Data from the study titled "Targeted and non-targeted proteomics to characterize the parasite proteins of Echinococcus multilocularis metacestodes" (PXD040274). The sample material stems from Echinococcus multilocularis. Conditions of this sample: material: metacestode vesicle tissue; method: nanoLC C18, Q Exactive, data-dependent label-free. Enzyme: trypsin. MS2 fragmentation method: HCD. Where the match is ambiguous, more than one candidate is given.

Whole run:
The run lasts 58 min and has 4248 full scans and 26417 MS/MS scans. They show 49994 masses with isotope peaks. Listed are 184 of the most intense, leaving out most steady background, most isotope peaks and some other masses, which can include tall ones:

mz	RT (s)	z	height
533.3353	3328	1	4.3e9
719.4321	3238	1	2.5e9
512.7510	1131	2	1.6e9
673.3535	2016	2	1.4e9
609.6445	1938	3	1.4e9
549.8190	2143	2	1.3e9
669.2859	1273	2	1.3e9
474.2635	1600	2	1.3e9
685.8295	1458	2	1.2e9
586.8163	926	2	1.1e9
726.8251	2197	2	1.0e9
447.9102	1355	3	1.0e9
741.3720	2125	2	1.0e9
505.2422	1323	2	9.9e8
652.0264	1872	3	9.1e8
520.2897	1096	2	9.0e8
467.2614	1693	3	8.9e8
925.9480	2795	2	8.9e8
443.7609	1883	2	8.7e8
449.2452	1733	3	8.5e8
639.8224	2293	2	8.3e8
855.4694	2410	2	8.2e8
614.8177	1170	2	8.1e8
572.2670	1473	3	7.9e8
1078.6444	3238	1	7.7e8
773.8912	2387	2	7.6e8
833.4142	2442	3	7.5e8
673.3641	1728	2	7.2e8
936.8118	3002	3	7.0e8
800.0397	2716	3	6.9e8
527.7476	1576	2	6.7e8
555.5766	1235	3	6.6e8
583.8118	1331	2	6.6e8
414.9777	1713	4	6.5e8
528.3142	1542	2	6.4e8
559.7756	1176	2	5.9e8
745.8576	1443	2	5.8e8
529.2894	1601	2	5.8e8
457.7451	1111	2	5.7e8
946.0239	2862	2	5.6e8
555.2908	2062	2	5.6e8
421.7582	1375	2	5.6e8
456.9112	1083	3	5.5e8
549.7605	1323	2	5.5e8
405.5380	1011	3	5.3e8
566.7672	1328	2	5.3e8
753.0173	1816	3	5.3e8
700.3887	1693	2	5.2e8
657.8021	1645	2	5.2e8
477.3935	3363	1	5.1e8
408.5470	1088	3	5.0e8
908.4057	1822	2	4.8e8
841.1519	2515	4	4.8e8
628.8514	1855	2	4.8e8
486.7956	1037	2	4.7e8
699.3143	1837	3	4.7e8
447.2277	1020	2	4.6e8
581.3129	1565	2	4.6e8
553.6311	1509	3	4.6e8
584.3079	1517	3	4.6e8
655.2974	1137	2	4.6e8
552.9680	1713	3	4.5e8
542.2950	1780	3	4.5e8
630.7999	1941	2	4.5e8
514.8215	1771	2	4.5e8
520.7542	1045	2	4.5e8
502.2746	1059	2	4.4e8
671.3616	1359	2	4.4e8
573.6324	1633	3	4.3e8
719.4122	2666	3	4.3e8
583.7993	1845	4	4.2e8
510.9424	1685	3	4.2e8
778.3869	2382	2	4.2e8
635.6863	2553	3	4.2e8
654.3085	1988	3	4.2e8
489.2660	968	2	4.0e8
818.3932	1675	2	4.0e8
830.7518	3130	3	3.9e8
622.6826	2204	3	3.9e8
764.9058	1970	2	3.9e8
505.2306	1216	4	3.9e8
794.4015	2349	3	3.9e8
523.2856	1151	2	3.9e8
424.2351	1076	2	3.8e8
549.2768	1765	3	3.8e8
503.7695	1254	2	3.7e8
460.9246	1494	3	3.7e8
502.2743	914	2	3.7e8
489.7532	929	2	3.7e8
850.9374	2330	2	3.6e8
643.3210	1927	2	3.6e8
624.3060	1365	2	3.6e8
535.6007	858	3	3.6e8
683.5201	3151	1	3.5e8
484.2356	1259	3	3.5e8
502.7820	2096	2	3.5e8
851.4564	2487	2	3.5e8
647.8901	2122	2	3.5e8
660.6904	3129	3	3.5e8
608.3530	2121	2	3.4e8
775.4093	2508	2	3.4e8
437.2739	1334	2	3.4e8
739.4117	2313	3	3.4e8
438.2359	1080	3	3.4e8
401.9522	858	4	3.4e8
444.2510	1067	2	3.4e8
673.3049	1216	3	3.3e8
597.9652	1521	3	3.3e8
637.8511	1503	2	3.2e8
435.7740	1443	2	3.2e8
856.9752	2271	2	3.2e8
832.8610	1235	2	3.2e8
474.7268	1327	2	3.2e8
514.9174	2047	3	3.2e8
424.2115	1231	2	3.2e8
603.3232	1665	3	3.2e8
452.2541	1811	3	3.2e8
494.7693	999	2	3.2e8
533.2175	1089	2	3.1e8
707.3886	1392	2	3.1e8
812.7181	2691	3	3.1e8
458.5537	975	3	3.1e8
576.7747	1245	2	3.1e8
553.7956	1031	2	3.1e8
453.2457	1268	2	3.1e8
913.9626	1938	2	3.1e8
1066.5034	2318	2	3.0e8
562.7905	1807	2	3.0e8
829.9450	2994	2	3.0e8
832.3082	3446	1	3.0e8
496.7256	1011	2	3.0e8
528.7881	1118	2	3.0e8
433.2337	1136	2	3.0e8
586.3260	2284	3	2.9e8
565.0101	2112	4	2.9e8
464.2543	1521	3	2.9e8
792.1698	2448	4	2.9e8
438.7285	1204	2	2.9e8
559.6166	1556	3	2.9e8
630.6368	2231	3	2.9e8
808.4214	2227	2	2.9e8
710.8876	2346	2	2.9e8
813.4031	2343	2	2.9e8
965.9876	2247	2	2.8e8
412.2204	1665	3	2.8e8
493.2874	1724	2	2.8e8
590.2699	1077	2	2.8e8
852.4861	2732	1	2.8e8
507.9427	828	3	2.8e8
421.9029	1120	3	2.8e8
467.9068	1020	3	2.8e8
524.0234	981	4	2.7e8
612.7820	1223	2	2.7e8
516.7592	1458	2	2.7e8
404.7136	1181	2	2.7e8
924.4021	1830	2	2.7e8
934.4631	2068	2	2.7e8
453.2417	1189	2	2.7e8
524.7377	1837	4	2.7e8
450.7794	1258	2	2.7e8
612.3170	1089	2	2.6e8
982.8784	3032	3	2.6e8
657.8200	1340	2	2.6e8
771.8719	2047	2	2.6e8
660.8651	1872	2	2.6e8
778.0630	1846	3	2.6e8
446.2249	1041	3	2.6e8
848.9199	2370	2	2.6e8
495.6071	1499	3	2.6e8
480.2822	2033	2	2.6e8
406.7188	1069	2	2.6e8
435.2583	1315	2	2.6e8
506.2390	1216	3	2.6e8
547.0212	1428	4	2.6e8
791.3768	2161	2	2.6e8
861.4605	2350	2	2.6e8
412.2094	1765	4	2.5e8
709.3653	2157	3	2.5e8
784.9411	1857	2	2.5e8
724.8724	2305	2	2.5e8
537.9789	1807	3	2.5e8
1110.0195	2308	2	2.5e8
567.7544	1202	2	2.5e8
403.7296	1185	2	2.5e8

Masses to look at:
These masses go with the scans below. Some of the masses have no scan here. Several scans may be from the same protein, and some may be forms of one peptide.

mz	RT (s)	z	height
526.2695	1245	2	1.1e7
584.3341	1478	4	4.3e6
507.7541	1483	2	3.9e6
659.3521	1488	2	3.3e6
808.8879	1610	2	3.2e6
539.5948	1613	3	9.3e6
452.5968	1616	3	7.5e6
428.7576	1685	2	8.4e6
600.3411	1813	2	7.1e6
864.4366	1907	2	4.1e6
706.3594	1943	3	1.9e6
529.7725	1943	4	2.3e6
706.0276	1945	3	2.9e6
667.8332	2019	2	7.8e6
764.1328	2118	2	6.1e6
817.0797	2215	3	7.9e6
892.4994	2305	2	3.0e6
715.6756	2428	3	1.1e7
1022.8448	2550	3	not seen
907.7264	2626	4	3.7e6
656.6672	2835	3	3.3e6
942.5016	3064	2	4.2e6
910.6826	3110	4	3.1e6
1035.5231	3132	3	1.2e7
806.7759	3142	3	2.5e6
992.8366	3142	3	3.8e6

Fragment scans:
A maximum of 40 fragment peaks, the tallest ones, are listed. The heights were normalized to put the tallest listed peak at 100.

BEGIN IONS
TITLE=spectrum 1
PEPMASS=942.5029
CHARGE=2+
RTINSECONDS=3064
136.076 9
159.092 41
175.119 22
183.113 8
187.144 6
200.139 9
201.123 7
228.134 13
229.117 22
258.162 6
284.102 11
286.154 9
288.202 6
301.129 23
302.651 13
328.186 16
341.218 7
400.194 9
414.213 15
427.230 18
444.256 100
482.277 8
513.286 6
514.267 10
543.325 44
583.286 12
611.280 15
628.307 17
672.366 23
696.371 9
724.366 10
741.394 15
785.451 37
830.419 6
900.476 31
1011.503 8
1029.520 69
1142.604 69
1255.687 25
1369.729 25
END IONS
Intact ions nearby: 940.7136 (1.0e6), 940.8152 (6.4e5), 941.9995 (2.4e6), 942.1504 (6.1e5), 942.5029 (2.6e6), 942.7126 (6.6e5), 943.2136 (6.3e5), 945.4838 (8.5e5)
Putative peptide: LDVWNLIEDIEVPTAR at M+1
P(correct): 0.99
Other possibilities: none close
Identified fragments:
159.092: immonium W
175.119: y1
200.139: internal NL-CO
201.123: a2
228.134: internal NL
229.117: b2
258.162: internal VW-CO
286.154: internal VW
301.129: internal WN
328.186: b3
341.218: internal NLI
400.194: internal VWN
414.213: internal WNL
427.230: y4-NH3
444.256: y4
514.267: b4
543.325: y5
611.280: b5-NH3
628.307: b5
672.366: y6
724.366: b6-NH3
741.394: b6
785.451: y7
900.476: y8
1011.503: y9-H2O
1029.520: y9
1142.604: y10
1255.687: y11
1369.729: y12

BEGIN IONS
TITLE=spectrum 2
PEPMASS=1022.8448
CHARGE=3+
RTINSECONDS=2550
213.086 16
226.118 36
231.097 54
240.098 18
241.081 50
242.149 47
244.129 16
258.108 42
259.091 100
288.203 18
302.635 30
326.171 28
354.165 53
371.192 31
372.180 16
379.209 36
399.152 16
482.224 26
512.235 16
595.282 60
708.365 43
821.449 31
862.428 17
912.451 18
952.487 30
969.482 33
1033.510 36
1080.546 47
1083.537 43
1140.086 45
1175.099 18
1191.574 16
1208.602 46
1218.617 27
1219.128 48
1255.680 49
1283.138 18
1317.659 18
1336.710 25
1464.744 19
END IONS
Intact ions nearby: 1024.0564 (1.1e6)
Putative peptide: EELQESALVELTEEQKQQMLLSEGFR at M+2
P(correct): 0.99
Other possibilities: none close
Identified fragments:
231.097: a2
240.098: internal QE-H2O
241.081: b2-H2O
242.149: internal LQ
258.108: internal QE
259.091: b2
354.165: b3-H2O
371.192: internal ELQ
372.180: b3
379.209: y3
482.224: b4-H2O
595.282: y5
708.365: y6
821.449: y7
912.451: y15²⁺
952.487: y8
1033.510: y17²⁺
1080.546: y9
1175.099: y20²⁺
1191.574: y10-NH3
1208.602: y10
1218.617: y21²⁺
1219.128: y21²⁺ isotope
1283.138: y22²⁺
1336.710: y11
1464.744: y12

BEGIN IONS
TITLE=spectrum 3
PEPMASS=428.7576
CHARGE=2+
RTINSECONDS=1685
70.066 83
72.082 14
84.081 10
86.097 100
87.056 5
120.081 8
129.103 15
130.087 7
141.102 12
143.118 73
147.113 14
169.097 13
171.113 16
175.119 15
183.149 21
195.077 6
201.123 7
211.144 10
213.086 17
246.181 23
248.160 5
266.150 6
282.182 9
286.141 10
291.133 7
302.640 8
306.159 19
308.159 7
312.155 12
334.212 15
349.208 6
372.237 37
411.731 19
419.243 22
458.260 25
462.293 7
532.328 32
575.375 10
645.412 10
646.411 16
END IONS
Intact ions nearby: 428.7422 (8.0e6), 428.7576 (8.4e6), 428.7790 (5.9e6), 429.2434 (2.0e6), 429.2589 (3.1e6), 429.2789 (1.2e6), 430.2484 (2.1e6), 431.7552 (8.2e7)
Putative peptide: NPILIMR
P(correct): 0.99
Other possibilities: none close
Identified fragments:
70.066: immonium P
86.097: immonium L/I
87.056: a1
175.119: y1
195.077: b2-NH3
306.159: y2
308.159: b3-NH3
419.243: y3
532.328: y4
645.412: y5
Probable co-eluting peptide: LPAILTTK (2+), giving y1 147.113, b2 211.144, y2 248.160, b3 282.182, y3 349.208, y4 462.293, y5 575.375, y6 646.411

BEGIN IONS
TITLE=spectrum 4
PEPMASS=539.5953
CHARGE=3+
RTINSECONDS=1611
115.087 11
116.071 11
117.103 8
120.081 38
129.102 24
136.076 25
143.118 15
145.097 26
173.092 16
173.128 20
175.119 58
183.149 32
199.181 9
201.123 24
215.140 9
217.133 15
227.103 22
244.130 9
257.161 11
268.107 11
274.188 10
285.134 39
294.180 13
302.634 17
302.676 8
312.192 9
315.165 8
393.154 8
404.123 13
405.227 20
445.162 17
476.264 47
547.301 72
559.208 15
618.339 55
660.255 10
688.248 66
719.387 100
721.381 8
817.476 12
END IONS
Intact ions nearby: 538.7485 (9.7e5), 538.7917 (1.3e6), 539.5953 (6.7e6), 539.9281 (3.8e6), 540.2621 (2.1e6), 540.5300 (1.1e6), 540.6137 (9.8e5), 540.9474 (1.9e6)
Putative peptide: FHC(cam)NEPITAAAMVR
P(correct): 0.99
Other possibilities: none close
Identified fragments:
120.081: immonium F
145.097: internal TA-CO
173.092: internal TA
175.119: y1
215.140: internal IT
227.103: internal EP
244.130: internal TAA
257.161: y2-NH3
274.188: y2
285.134: b2
294.180: internal PIT-H2O
312.192: internal PIT
315.165: internal TAAA
393.154: b6²⁺
404.123: internal C(cam)NE
405.227: y3
445.162: b3
476.264: y4
547.301: y5
559.208: b4
618.339: y6
660.255: a5
688.248: b5
719.387: y7

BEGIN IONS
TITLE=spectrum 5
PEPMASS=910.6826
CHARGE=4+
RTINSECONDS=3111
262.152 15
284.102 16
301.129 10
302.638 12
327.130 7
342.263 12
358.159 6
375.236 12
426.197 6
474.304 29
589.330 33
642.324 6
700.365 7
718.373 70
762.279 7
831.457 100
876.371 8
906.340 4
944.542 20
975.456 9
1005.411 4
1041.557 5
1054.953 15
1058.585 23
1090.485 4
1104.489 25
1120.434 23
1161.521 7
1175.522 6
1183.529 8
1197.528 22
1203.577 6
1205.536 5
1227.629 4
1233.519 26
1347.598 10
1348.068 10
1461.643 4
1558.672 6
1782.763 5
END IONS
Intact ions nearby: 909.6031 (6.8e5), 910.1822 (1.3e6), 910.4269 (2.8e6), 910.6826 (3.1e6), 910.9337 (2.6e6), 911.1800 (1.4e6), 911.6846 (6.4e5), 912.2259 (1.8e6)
Putative peptide: DMGTYGHGSVDIPIDSHPNDVWWNILEDVLSR at M+2
P(correct): 0.99
Other possibilities: none close
Identified fragments:
262.152: y2
301.129: internal WN
327.130: internal PND
358.159: internal LED
375.236: y3
426.197: internal PNDV
474.304: y4
589.330: y5
700.365: y6-H2O
718.373: y6
831.457: y7
906.340: b9
944.542: y8
1005.411: b10
1041.557: y9-NH3
1054.953: b20²⁺
1058.585: y9
1104.489: b21²⁺
1120.434: b11
1197.528: b22²⁺
1227.629: y10-NH3
1233.519: b12
1347.598: b24²⁺
1558.672: b15
1782.763: b17

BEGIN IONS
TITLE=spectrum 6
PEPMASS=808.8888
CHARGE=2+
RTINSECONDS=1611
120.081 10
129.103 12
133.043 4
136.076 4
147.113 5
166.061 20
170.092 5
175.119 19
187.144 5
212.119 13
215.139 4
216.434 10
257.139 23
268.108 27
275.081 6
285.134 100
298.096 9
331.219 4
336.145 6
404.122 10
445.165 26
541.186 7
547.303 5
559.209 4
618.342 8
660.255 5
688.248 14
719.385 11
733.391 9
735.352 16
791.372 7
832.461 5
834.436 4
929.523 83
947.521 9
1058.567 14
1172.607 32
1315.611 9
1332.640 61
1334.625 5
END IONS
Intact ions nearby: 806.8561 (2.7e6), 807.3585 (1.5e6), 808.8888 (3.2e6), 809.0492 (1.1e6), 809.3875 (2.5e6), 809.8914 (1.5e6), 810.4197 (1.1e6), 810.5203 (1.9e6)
Same neutral mass as scan 4, in a different charge state and at about the same time. Shared peaks include that scan's b2, b3, b4, b5, y1, y5, y6 and y7.
Putative peptide: FHC(cam)NEPITAAAMVR
P(correct): 0.99
Other possibilities: none close
Identified fragments:
120.081: immonium F
133.043: immonium C(cam)
175.119: y1
187.144: internal IT-CO
215.139: internal IT
257.139: a2
275.081: internal C(cam)N
285.134: b2
298.096: internal HC(cam)
404.122: internal C(cam)NE
445.165: b3
541.186: internal HC(cam)NE
547.303: y5
559.209: b4
618.342: y6
660.255: a5
688.248: b5
719.385: y7
735.352: y13²⁺
929.523: y9
1058.567: y10
1172.607: y11
1315.611: y12-NH3
1332.640: y12

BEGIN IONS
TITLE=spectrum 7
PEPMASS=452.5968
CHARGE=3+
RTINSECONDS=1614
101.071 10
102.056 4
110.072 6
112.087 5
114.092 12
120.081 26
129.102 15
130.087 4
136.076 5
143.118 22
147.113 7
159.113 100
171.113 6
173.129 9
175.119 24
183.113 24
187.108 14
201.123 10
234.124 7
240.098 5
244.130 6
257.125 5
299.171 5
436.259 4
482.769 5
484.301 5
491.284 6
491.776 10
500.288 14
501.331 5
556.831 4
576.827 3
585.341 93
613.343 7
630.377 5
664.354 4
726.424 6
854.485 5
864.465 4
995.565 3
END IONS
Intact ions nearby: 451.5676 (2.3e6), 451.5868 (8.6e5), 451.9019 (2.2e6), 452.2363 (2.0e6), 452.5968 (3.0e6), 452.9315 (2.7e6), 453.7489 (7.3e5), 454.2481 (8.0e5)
Putative peptide: SVGIQQLEAVRR
P(correct): 0.99
Other possibilities: none close
Identified fragments:
101.071: immonium Q
102.056: immonium E
112.087: immonium R-NH3
143.118: internal GI-CO
159.113: a2
171.113: internal GI
175.119: y1
187.108: b2
244.130: b3
257.125: internal QQ
299.171: internal GIQ
436.259: y7²⁺
484.301: y4-NH3
491.284: y8-H2O²⁺
491.776: y8-NH3²⁺
500.288: y8²⁺
501.331: y4
556.831: y9²⁺
576.827: y10-NH3²⁺
585.341: y10²⁺
854.485: y7-NH3

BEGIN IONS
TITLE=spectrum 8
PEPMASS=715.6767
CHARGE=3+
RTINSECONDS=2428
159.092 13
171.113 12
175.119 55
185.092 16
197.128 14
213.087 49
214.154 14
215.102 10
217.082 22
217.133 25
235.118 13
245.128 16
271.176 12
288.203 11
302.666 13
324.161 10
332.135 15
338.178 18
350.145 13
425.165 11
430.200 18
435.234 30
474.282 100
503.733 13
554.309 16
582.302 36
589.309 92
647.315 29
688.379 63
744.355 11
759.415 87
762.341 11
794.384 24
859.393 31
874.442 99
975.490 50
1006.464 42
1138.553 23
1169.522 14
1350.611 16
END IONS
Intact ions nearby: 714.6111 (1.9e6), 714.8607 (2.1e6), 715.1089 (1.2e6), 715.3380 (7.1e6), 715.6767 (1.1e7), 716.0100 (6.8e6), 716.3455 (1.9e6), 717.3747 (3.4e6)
Putative peptide: FPTVHPDPDYTDAVDWLR at M+1
P(correct): 0.99
Other possibilities: none close
Identified fragments:
159.092: immonium W
171.113: internal AV
175.119: y1
185.092: internal PD-CO
213.087: internal PD
215.102: internal VD
217.082: internal TD
217.133: a2
235.118: internal HP
245.128: b2
271.176: y2-NH3
288.203: y2
350.145: internal HPD
425.165: internal PDPD
435.234: internal PTVH
474.282: y3
503.733: b9²⁺
554.309: a5
582.302: b5
589.309: y4
647.315: internal PTVHPD
688.379: y5
759.415: y6
794.384: b7
874.442: y7
975.490: y8
1006.464: b9
1138.553: y9
1169.522: b10

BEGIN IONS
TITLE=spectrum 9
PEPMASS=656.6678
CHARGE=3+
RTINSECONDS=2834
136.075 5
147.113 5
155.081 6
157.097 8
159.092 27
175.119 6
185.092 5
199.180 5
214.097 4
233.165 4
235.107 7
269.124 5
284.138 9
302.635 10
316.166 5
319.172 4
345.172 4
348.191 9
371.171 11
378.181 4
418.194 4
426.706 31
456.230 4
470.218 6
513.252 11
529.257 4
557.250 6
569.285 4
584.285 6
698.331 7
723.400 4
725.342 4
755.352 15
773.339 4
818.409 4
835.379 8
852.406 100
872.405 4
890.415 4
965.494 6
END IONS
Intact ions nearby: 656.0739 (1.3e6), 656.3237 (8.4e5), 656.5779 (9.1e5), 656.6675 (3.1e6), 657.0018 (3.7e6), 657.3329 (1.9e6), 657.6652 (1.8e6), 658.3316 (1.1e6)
Putative peptide: SPWWVSFLIPGNAGHGSR
P(correct): 0.99
Other possibilities: none close
Identified fragments:
155.081: internal PG
157.097: a2
159.092: immonium W
175.119: y1
185.092: b2
235.107: internal SF
269.124: internal PGN
284.138: y6-NH3²⁺
319.172: y3
348.191: internal SFL
371.171: b3
378.181: y8²⁺
418.194: y9-NH3²⁺
426.706: y9²⁺
456.230: y4
470.218: internal PWW
513.252: y5
529.257: a4
557.250: b4
569.285: internal PWWV
584.285: y6
698.331: y7
725.342: b6-H2O
755.352: y8
835.379: y9-NH3
852.406: y9
872.405: b7-H2O
890.415: b7
965.494: y10

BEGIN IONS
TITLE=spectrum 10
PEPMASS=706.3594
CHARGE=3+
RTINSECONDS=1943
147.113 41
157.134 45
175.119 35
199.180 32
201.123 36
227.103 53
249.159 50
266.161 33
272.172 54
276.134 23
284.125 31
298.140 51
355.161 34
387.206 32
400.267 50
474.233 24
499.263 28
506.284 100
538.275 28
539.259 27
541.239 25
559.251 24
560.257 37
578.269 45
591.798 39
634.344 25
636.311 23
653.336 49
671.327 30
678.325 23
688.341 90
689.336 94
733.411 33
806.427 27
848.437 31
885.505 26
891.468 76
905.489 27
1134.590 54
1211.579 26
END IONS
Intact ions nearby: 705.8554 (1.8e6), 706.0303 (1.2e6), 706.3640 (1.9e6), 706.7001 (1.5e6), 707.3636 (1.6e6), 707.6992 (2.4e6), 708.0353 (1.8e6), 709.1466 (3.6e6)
Putative peptide: KLQYC(cam)LVSEFDVQPHPR at M+1
P(correct): 0.99
Other possibilities: none close
Identified fragments:
175.119: y1
272.172: y2
506.284: y4
634.344: y5
733.411: y6
806.427: b6
848.437: y7
905.489: b7
1211.579: y10

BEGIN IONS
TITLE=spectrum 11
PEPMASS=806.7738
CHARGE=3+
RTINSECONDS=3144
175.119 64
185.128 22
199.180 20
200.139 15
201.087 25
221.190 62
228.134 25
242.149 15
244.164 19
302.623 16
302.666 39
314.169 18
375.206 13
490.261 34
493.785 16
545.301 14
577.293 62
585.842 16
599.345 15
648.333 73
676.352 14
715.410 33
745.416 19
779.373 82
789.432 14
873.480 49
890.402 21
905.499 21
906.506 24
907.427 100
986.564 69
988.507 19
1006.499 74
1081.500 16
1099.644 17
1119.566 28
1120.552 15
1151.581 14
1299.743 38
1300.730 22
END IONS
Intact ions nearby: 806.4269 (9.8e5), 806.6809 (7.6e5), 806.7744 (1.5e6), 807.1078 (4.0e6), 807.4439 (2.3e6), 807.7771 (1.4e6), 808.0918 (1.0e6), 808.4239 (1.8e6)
Putative peptide: KAFLEGVQILAEIVQMASSVER
P(correct): 0.99
Other possibilities: none close
Identified fragments:
175.119: y1
185.128: internal LA
200.139: b2
201.087: internal AE
228.134: internal VQ
242.149: internal QI
314.169: internal LAE
490.261: y4
493.785: b9²⁺
577.293: y5
585.842: b11²⁺
648.333: y6
745.416: b7
779.373: y7
873.480: b8
890.402: y8-NH3
907.427: y8
986.564: b9
1006.499: y9
1099.644: b10
1119.566: y10
1299.743: b12

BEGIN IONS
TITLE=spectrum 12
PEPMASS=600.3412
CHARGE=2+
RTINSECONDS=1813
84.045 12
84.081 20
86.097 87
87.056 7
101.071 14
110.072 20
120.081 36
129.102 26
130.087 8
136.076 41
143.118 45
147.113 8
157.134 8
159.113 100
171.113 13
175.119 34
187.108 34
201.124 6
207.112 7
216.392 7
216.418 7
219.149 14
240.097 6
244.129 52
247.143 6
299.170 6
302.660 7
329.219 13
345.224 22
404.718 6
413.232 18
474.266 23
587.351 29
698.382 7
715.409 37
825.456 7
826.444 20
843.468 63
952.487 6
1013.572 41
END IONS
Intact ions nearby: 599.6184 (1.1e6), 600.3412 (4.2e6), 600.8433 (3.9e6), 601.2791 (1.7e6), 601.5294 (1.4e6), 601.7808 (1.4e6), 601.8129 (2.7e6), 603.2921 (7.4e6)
Against scan 7, the neutral mass is about 156.10 Da lighter. The peaks in common include scan 7's b2, b3 and y1. Shifted by that mass: scan 7's y4 to 345.224 (y3 here).
Putative peptide: SVGIQQLEAVR
P(correct): 0.99
Other possibilities: none close
Identified fragments:
84.045: immonium E-H2O
86.097: immonium L/I
101.071: immonium Q
143.118: internal GI-CO
159.113: a2
171.113: internal GI
175.119: y1
187.108: b2
244.129: b3
299.170: internal GIQ
345.224: y3
413.232: y7-H2O²⁺
474.266: y4
587.351: y5
698.382: y6-NH3
715.409: y6
825.456: y7-H2O
826.444: y7-NH3
843.468: y7
1013.572: y9

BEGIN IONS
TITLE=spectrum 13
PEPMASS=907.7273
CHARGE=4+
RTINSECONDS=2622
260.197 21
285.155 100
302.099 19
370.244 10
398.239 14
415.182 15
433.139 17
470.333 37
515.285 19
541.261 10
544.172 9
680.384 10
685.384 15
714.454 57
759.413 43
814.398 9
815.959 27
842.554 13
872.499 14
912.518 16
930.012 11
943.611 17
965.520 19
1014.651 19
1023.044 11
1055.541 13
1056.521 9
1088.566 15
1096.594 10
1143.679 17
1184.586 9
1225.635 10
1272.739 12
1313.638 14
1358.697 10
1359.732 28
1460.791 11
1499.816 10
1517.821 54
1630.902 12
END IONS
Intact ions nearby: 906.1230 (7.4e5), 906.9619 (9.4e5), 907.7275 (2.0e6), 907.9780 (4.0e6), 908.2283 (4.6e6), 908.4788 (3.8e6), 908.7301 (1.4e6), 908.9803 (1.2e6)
Putative peptide: NLGIGSLKEPNSLEMDADLIGTSEEATKPFPIIK
P(correct): 0.99
Other possibilities: none close
Identified fragments:
260.197: y2
285.155: b3
302.099: internal DAD
370.244: a4
398.239: b4
415.182: internal DADL
433.139: internal MDAD
470.333: y4
541.261: internal PNSLE
680.384: y12²⁺
714.454: y6
759.413: y14²⁺
815.959: y15²⁺
842.554: y7
872.499: y16²⁺
912.518: b9
930.012: y17²⁺
943.611: y8
965.520: y18²⁺
1014.651: y9
1023.044: y19²⁺
1088.566: y20²⁺
1143.679: y10
1272.739: y11
1358.697: y25²⁺
1359.732: y12
1460.791: y13
1499.816: y14-H2O
1517.821: y14
1630.902: y15

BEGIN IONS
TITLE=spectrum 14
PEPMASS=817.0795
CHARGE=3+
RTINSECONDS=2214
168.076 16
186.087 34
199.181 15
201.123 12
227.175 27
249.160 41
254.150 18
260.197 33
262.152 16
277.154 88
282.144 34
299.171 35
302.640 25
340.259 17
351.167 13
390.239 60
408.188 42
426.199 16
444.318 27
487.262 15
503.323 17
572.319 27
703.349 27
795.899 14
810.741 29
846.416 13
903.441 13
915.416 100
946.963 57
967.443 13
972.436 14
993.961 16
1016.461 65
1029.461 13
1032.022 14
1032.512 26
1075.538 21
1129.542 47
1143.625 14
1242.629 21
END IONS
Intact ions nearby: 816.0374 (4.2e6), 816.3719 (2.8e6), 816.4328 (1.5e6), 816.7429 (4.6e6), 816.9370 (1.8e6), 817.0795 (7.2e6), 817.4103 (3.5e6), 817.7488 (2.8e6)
Putative peptide: QGLSGISNTSSSADLRDEADALLK at M+1
P(correct): 0.90
Other possibilities: none close
Identified fragments:
168.076: b2-H2O
186.087: b2
260.197: y2
282.144: b3-NH3
299.171: b3
426.199: b5-NH3
444.318: y4
572.319: y10²⁺
795.899: y15²⁺
810.741: precursor-H2O³⁺
846.416: y16²⁺
903.441: y17²⁺
946.963: y18²⁺
993.961: b20-H2O²⁺
1029.461: b21-H2O²⁺
1032.022: y20²⁺
1032.512: b11
1075.538: y21²⁺
1143.625: y10

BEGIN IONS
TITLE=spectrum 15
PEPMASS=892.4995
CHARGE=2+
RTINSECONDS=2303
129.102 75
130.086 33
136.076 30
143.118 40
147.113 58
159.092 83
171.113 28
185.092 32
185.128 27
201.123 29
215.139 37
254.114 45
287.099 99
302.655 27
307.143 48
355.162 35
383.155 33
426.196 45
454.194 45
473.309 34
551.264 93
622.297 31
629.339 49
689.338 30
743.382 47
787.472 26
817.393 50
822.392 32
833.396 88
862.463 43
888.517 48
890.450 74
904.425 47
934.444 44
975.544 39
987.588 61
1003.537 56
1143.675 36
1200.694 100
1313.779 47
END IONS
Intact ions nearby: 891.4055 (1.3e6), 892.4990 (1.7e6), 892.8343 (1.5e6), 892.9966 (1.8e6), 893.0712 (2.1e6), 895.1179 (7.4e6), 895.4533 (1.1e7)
Putative peptide: GNDLALGGVVTSNINVIK
P(correct): 0.99
Other possibilities: none close
Identified fragments:
129.102: y1-H2O
130.086: y1-NH3
147.113: y1
287.099: b3
383.155: b4-NH3
454.194: b5-NH3
473.309: y4
787.472: y7
888.517: y8
987.588: y9
1143.675: y11
1200.694: y12
1313.779: y13

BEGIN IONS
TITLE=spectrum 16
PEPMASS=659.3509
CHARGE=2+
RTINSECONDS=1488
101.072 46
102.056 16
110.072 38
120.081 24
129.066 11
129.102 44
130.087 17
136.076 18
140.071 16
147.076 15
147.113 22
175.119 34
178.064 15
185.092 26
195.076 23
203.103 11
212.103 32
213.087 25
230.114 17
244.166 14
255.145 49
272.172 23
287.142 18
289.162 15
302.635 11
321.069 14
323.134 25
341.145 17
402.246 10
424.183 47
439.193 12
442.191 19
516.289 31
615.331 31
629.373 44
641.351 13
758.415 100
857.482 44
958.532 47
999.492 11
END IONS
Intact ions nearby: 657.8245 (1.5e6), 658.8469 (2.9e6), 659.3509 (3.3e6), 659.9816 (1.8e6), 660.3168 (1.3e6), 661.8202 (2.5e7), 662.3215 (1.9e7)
Putative peptide: ETQTVELNINR at M+1
P(correct): 0.90
Other possibilities: none close
Identified fragments:
101.072: immonium Q
102.056: a1
175.119: y1
203.103: a2
213.087: b2-H2O
289.162: y2
341.145: b3-H2O
402.246: y3
442.191: b4-H2O
516.289: y4
629.373: y5
758.415: y6
857.482: y7
958.532: y8

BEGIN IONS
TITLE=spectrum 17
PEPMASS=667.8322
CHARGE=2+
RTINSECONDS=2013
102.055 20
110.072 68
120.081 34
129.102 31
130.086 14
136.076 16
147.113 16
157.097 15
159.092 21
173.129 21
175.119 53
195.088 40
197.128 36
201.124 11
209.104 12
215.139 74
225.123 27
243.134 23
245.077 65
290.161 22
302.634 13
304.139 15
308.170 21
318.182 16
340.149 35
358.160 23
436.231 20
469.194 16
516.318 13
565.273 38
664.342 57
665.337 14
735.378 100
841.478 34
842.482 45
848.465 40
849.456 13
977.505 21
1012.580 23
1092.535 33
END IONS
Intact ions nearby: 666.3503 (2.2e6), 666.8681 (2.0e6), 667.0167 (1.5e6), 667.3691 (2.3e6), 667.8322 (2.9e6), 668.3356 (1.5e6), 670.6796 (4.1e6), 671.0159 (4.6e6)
Putative peptide: ELDELAVENFR
P(correct): 0.99
Other possibilities: none close
Identified fragments:
102.055: a1
120.081: immonium F
175.119: y1
215.139: a2
225.123: b2-H2O
243.134: b2
245.077: internal DE
340.149: b3-H2O
358.160: b3
436.231: y3
469.194: b4-H2O
565.273: y4
664.342: y5
735.378: y6
848.465: y7
977.505: y8
1092.535: y9

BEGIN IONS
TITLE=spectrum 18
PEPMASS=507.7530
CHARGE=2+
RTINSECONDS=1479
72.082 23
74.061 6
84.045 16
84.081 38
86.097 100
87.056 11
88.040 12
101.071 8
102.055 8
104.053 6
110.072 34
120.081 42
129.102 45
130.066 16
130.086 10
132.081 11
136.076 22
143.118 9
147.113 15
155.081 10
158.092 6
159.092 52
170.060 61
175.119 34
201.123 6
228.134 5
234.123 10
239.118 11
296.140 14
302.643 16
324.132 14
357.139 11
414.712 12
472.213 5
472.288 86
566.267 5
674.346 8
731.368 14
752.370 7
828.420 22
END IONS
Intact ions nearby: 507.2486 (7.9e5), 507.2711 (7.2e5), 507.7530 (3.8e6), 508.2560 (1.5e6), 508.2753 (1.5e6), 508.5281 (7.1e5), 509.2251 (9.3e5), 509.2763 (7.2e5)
Putative peptide: WPGSDPSLR
P(correct): 0.99
Other possibilities: none close
Identified fragments:
86.097: immonium L/I
88.040: immonium D
155.081: internal PG
158.092: y1-NH3
159.092: immonium W
175.119: y1
201.123: internal SL
228.134: y4-NH3²⁺
357.139: internal PGSD
414.712: y8²⁺
472.288: y4
674.346: y6
731.368: y7
828.420: y8

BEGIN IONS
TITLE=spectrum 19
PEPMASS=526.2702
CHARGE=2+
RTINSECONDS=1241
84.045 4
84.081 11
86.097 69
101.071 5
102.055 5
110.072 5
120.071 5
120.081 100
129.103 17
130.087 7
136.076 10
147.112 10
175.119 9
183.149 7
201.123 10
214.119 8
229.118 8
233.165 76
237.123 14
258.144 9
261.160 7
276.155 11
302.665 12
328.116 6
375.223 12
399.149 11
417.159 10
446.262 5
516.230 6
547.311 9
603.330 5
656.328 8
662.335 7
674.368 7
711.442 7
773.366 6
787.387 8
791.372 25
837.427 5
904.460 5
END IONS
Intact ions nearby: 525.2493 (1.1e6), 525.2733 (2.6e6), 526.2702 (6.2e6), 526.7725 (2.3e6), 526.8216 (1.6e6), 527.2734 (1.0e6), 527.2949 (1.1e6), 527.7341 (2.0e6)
Putative peptide: FIEDTAVEK
P(correct): 0.99
Other possibilities: none close
Identified fragments:
84.045: immonium E-H2O
84.081: immonium K-NH3
86.097: immonium L/I
102.055: immonium E
120.081: immonium F
129.103: y1-H2O
130.087: y1-NH3
147.112: y1
201.123: internal VE-CO
229.118: internal VE
233.165: a2
258.144: y2-H2O
261.160: b2
276.155: y2
375.223: y3
417.159: internal EDTA
446.262: y4
547.311: y5
662.335: y6
773.366: y7-H2O
791.372: y7
904.460: y8

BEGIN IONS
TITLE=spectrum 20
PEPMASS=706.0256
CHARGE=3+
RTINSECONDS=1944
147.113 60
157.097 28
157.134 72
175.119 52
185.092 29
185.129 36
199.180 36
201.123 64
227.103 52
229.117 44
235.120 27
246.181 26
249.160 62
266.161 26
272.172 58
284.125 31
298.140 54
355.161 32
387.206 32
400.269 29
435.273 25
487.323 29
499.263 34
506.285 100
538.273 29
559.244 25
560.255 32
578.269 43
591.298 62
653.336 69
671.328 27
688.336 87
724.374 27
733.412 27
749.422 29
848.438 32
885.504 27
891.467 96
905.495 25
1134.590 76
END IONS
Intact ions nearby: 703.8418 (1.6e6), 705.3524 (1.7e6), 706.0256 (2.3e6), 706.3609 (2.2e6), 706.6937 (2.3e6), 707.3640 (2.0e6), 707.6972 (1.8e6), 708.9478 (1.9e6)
Putative peptide: KLQYC(cam)LVSEFDVQPHPR
P(correct): 0.90
Other possibilities: none close
Identified fragments:
175.119: y1
272.172: y2
506.285: y4
733.412: y6
848.438: y7
905.495: b7

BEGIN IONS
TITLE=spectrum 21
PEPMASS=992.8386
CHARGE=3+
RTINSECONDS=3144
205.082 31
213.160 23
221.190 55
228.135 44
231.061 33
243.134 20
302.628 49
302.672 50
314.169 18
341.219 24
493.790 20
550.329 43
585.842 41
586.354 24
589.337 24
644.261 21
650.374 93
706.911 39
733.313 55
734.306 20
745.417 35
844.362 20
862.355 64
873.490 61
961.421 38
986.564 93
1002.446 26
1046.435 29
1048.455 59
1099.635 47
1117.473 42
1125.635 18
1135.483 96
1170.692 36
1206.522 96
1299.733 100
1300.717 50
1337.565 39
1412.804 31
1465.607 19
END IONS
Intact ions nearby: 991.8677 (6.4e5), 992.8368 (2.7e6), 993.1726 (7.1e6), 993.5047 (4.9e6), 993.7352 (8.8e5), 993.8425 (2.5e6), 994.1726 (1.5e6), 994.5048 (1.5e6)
Compared with scan 11, this peptide measures about 558.19 Da heavier. Shared peaks include scan 11's b7, b8, b9, b9²⁺, b10, b11²⁺ and b12. Shifted by that mass: scan 11's y1 to 733.313 (y6 here), y4 to 1048.455 (y9 here), y5 to 1135.483 (y10 here), y6 to 1206.522 (y11 here), y7 to 1337.565 (y12 here).
Putative peptide: KAFLEGVQILAEIVQMASSVERQEDDA
P(correct): 0.99
Other possibilities: none close
Identified fragments:
205.082: y2
213.160: internal IV
228.135: internal VQ
231.061: internal DD
243.134: internal LE
314.169: internal LAE
341.219: internal VQI
493.790: b9²⁺
550.329: b10²⁺
585.842: b11²⁺
589.337: b5
650.374: b12²⁺
706.911: b13²⁺
733.313: y6
745.417: b7
862.355: y7
873.490: b8
961.421: y8
986.564: b9
1048.455: y9
1099.635: b10
1117.473: y10-H2O
1135.483: y10
1170.692: b11
1206.522: y11
1299.733: b12
1337.565: y12
1412.804: b13
1465.607: y13

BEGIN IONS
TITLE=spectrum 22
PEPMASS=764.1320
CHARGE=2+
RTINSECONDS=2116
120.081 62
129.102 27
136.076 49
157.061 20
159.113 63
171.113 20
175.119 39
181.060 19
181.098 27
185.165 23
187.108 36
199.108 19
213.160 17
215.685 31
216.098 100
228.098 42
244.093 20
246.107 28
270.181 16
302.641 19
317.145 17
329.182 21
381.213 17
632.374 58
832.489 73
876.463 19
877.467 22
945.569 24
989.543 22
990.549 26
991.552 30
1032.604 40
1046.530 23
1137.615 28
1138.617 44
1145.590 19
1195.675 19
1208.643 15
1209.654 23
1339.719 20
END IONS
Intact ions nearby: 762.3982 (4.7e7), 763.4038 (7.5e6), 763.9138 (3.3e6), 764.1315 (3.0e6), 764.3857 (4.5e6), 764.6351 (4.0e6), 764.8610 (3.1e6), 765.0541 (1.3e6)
Putative peptide: not identified

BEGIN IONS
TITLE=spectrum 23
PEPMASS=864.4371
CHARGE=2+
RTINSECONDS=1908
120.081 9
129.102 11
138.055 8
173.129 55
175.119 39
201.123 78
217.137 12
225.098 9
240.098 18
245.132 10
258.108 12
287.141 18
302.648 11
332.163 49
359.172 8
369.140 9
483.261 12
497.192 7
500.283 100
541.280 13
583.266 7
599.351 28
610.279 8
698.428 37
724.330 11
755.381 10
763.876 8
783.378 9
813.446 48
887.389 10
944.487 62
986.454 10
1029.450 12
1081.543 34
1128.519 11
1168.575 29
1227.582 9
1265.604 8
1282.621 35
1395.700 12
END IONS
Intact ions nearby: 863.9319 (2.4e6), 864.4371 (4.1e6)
Putative peptide: SIMLNSHMDVVPVER at M+1
P(correct): 0.99
Other possibilities: none close
Identified fragments:
173.129: a2
175.119: y1
201.123: b2
217.137: internal IM-CO
225.098: internal SH
245.132: internal IM
332.163: b3
359.172: internal MLN
483.261: y4-NH3
500.283: y4
541.280: y9²⁺
599.351: y5
755.381: a7
763.876: y13²⁺
783.378: b7
813.446: y7
944.487: y8
1029.450: b9
1081.543: y9
1128.519: b10
1168.575: y10
1227.582: b11
1265.604: y11-NH3
1282.621: y11
1395.700: y12

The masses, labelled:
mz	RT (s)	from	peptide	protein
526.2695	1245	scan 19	FIEDTAVEK	N-acyl-aliphatic-L-amino acid amidohydrolase (A0A068YAC3)
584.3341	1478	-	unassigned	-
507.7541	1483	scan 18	WPGSDPSLR	N-acyl-aliphatic-L-amino acid amidohydrolase (A0A068YAC3)
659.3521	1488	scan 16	ETQTVELNINR at M+1	Dynein intermediate chain (A0A087VYY4)
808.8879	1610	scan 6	FHC(cam)NEPITAAAMVR	Dynein intermediate chain (A0A087VYY4)
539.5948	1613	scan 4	FHC(cam)NEPITAAAMVR	Dynein intermediate chain (A0A087VYY4)
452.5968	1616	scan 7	SVGIQQLEAVRR	N-acyl-aliphatic-L-amino acid amidohydrolase (A0A068YAC3)
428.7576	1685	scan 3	NPILIMR	N-acyl-aliphatic-L-amino acid amidohydrolase (A0A068YAC3)
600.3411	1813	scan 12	SVGIQQLEAVR	N-acyl-aliphatic-L-amino acid amidohydrolase (A0A068YAC3)
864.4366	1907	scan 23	SIMLNSHMDVVPVER at M+1	N-acyl-aliphatic-L-amino acid amidohydrolase (A0A068YAC3)
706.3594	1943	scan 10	KLQYC(cam)LVSEFDVQPHPR at M+1	Dynein intermediate chain (A0A087VYY4)
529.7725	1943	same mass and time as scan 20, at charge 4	KLQYC(cam)LVSEFDVQPHPR	Dynein intermediate chain (A0A087VYY4)
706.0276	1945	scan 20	KLQYC(cam)LVSEFDVQPHPR	Dynein intermediate chain (A0A087VYY4)
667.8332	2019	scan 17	ELDELAVENFR	N-acyl-aliphatic-L-amino acid amidohydrolase (A0A068YAC3)
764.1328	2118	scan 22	unassigned	-
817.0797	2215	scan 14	QGLSGISNTSSSADLRDEADALLK at M+1	Dynein intermediate chain (A0A087VYY4)
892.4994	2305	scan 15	GNDLALGGVVTSNINVIK	N-acyl-aliphatic-L-amino acid amidohydrolase (A0A068YAC3)
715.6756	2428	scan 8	FPTVHPDPDYTDAVDWLR at M+1	N-acyl-aliphatic-L-amino acid amidohydrolase (A0A068YAC3)
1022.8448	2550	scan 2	EELQESALVELTEEQKQQMLLSEGFR at M+2	Dynein intermediate chain (A0A087VYY4)
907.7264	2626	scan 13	NLGIGSLKEPNSLEMDADLIGTSEEATKPFPIIK	Dynein intermediate chain (A0A087VYY4)
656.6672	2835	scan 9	SPWWVSFLIPGNAGHGSR	N-acyl-aliphatic-L-amino acid amidohydrolase (A0A068YAC3)
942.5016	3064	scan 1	LDVWNLIEDIEVPTAR at M+1	Dynein intermediate chain (A0A087VYY4)
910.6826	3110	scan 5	DMGTYGHGSVDIPIDSHPNDVWWNILEDVLSR at M+2	N-acyl-aliphatic-L-amino acid amidohydrolase (A0A068YAC3)
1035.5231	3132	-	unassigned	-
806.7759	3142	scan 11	KAFLEGVQILAEIVQMASSVER	N-acyl-aliphatic-L-amino acid amidohydrolase (A0A068YAC3)
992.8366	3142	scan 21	KAFLEGVQILAEIVQMASSVERQEDDA	N-acyl-aliphatic-L-amino acid amidohydrolase (A0A068YAC3)

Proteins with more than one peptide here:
- Scans 1, 2, 4, 6, 10, 13, 14, 16 and 20: 7 peptides of Dynein intermediate chain (EmuJ_000131500, A0A087VYY4). These scans cover residues 34-91, 95-111, 117-127, 182-207, 310-323 and 544-559 of its 667 residues.
- Scans 3, 5, 7, 8, 9, 11, 12, 15, 17, 18, 19, 21 and 23: 13 peptides of N-acyl-aliphatic-L-amino acid amidohydrolase (A0A068YAC3). These scans cover residues 8-18, 23-40, 59-89, 117-128, 205-231, 255-272, 324-355 and 413-439 of its 439 residues.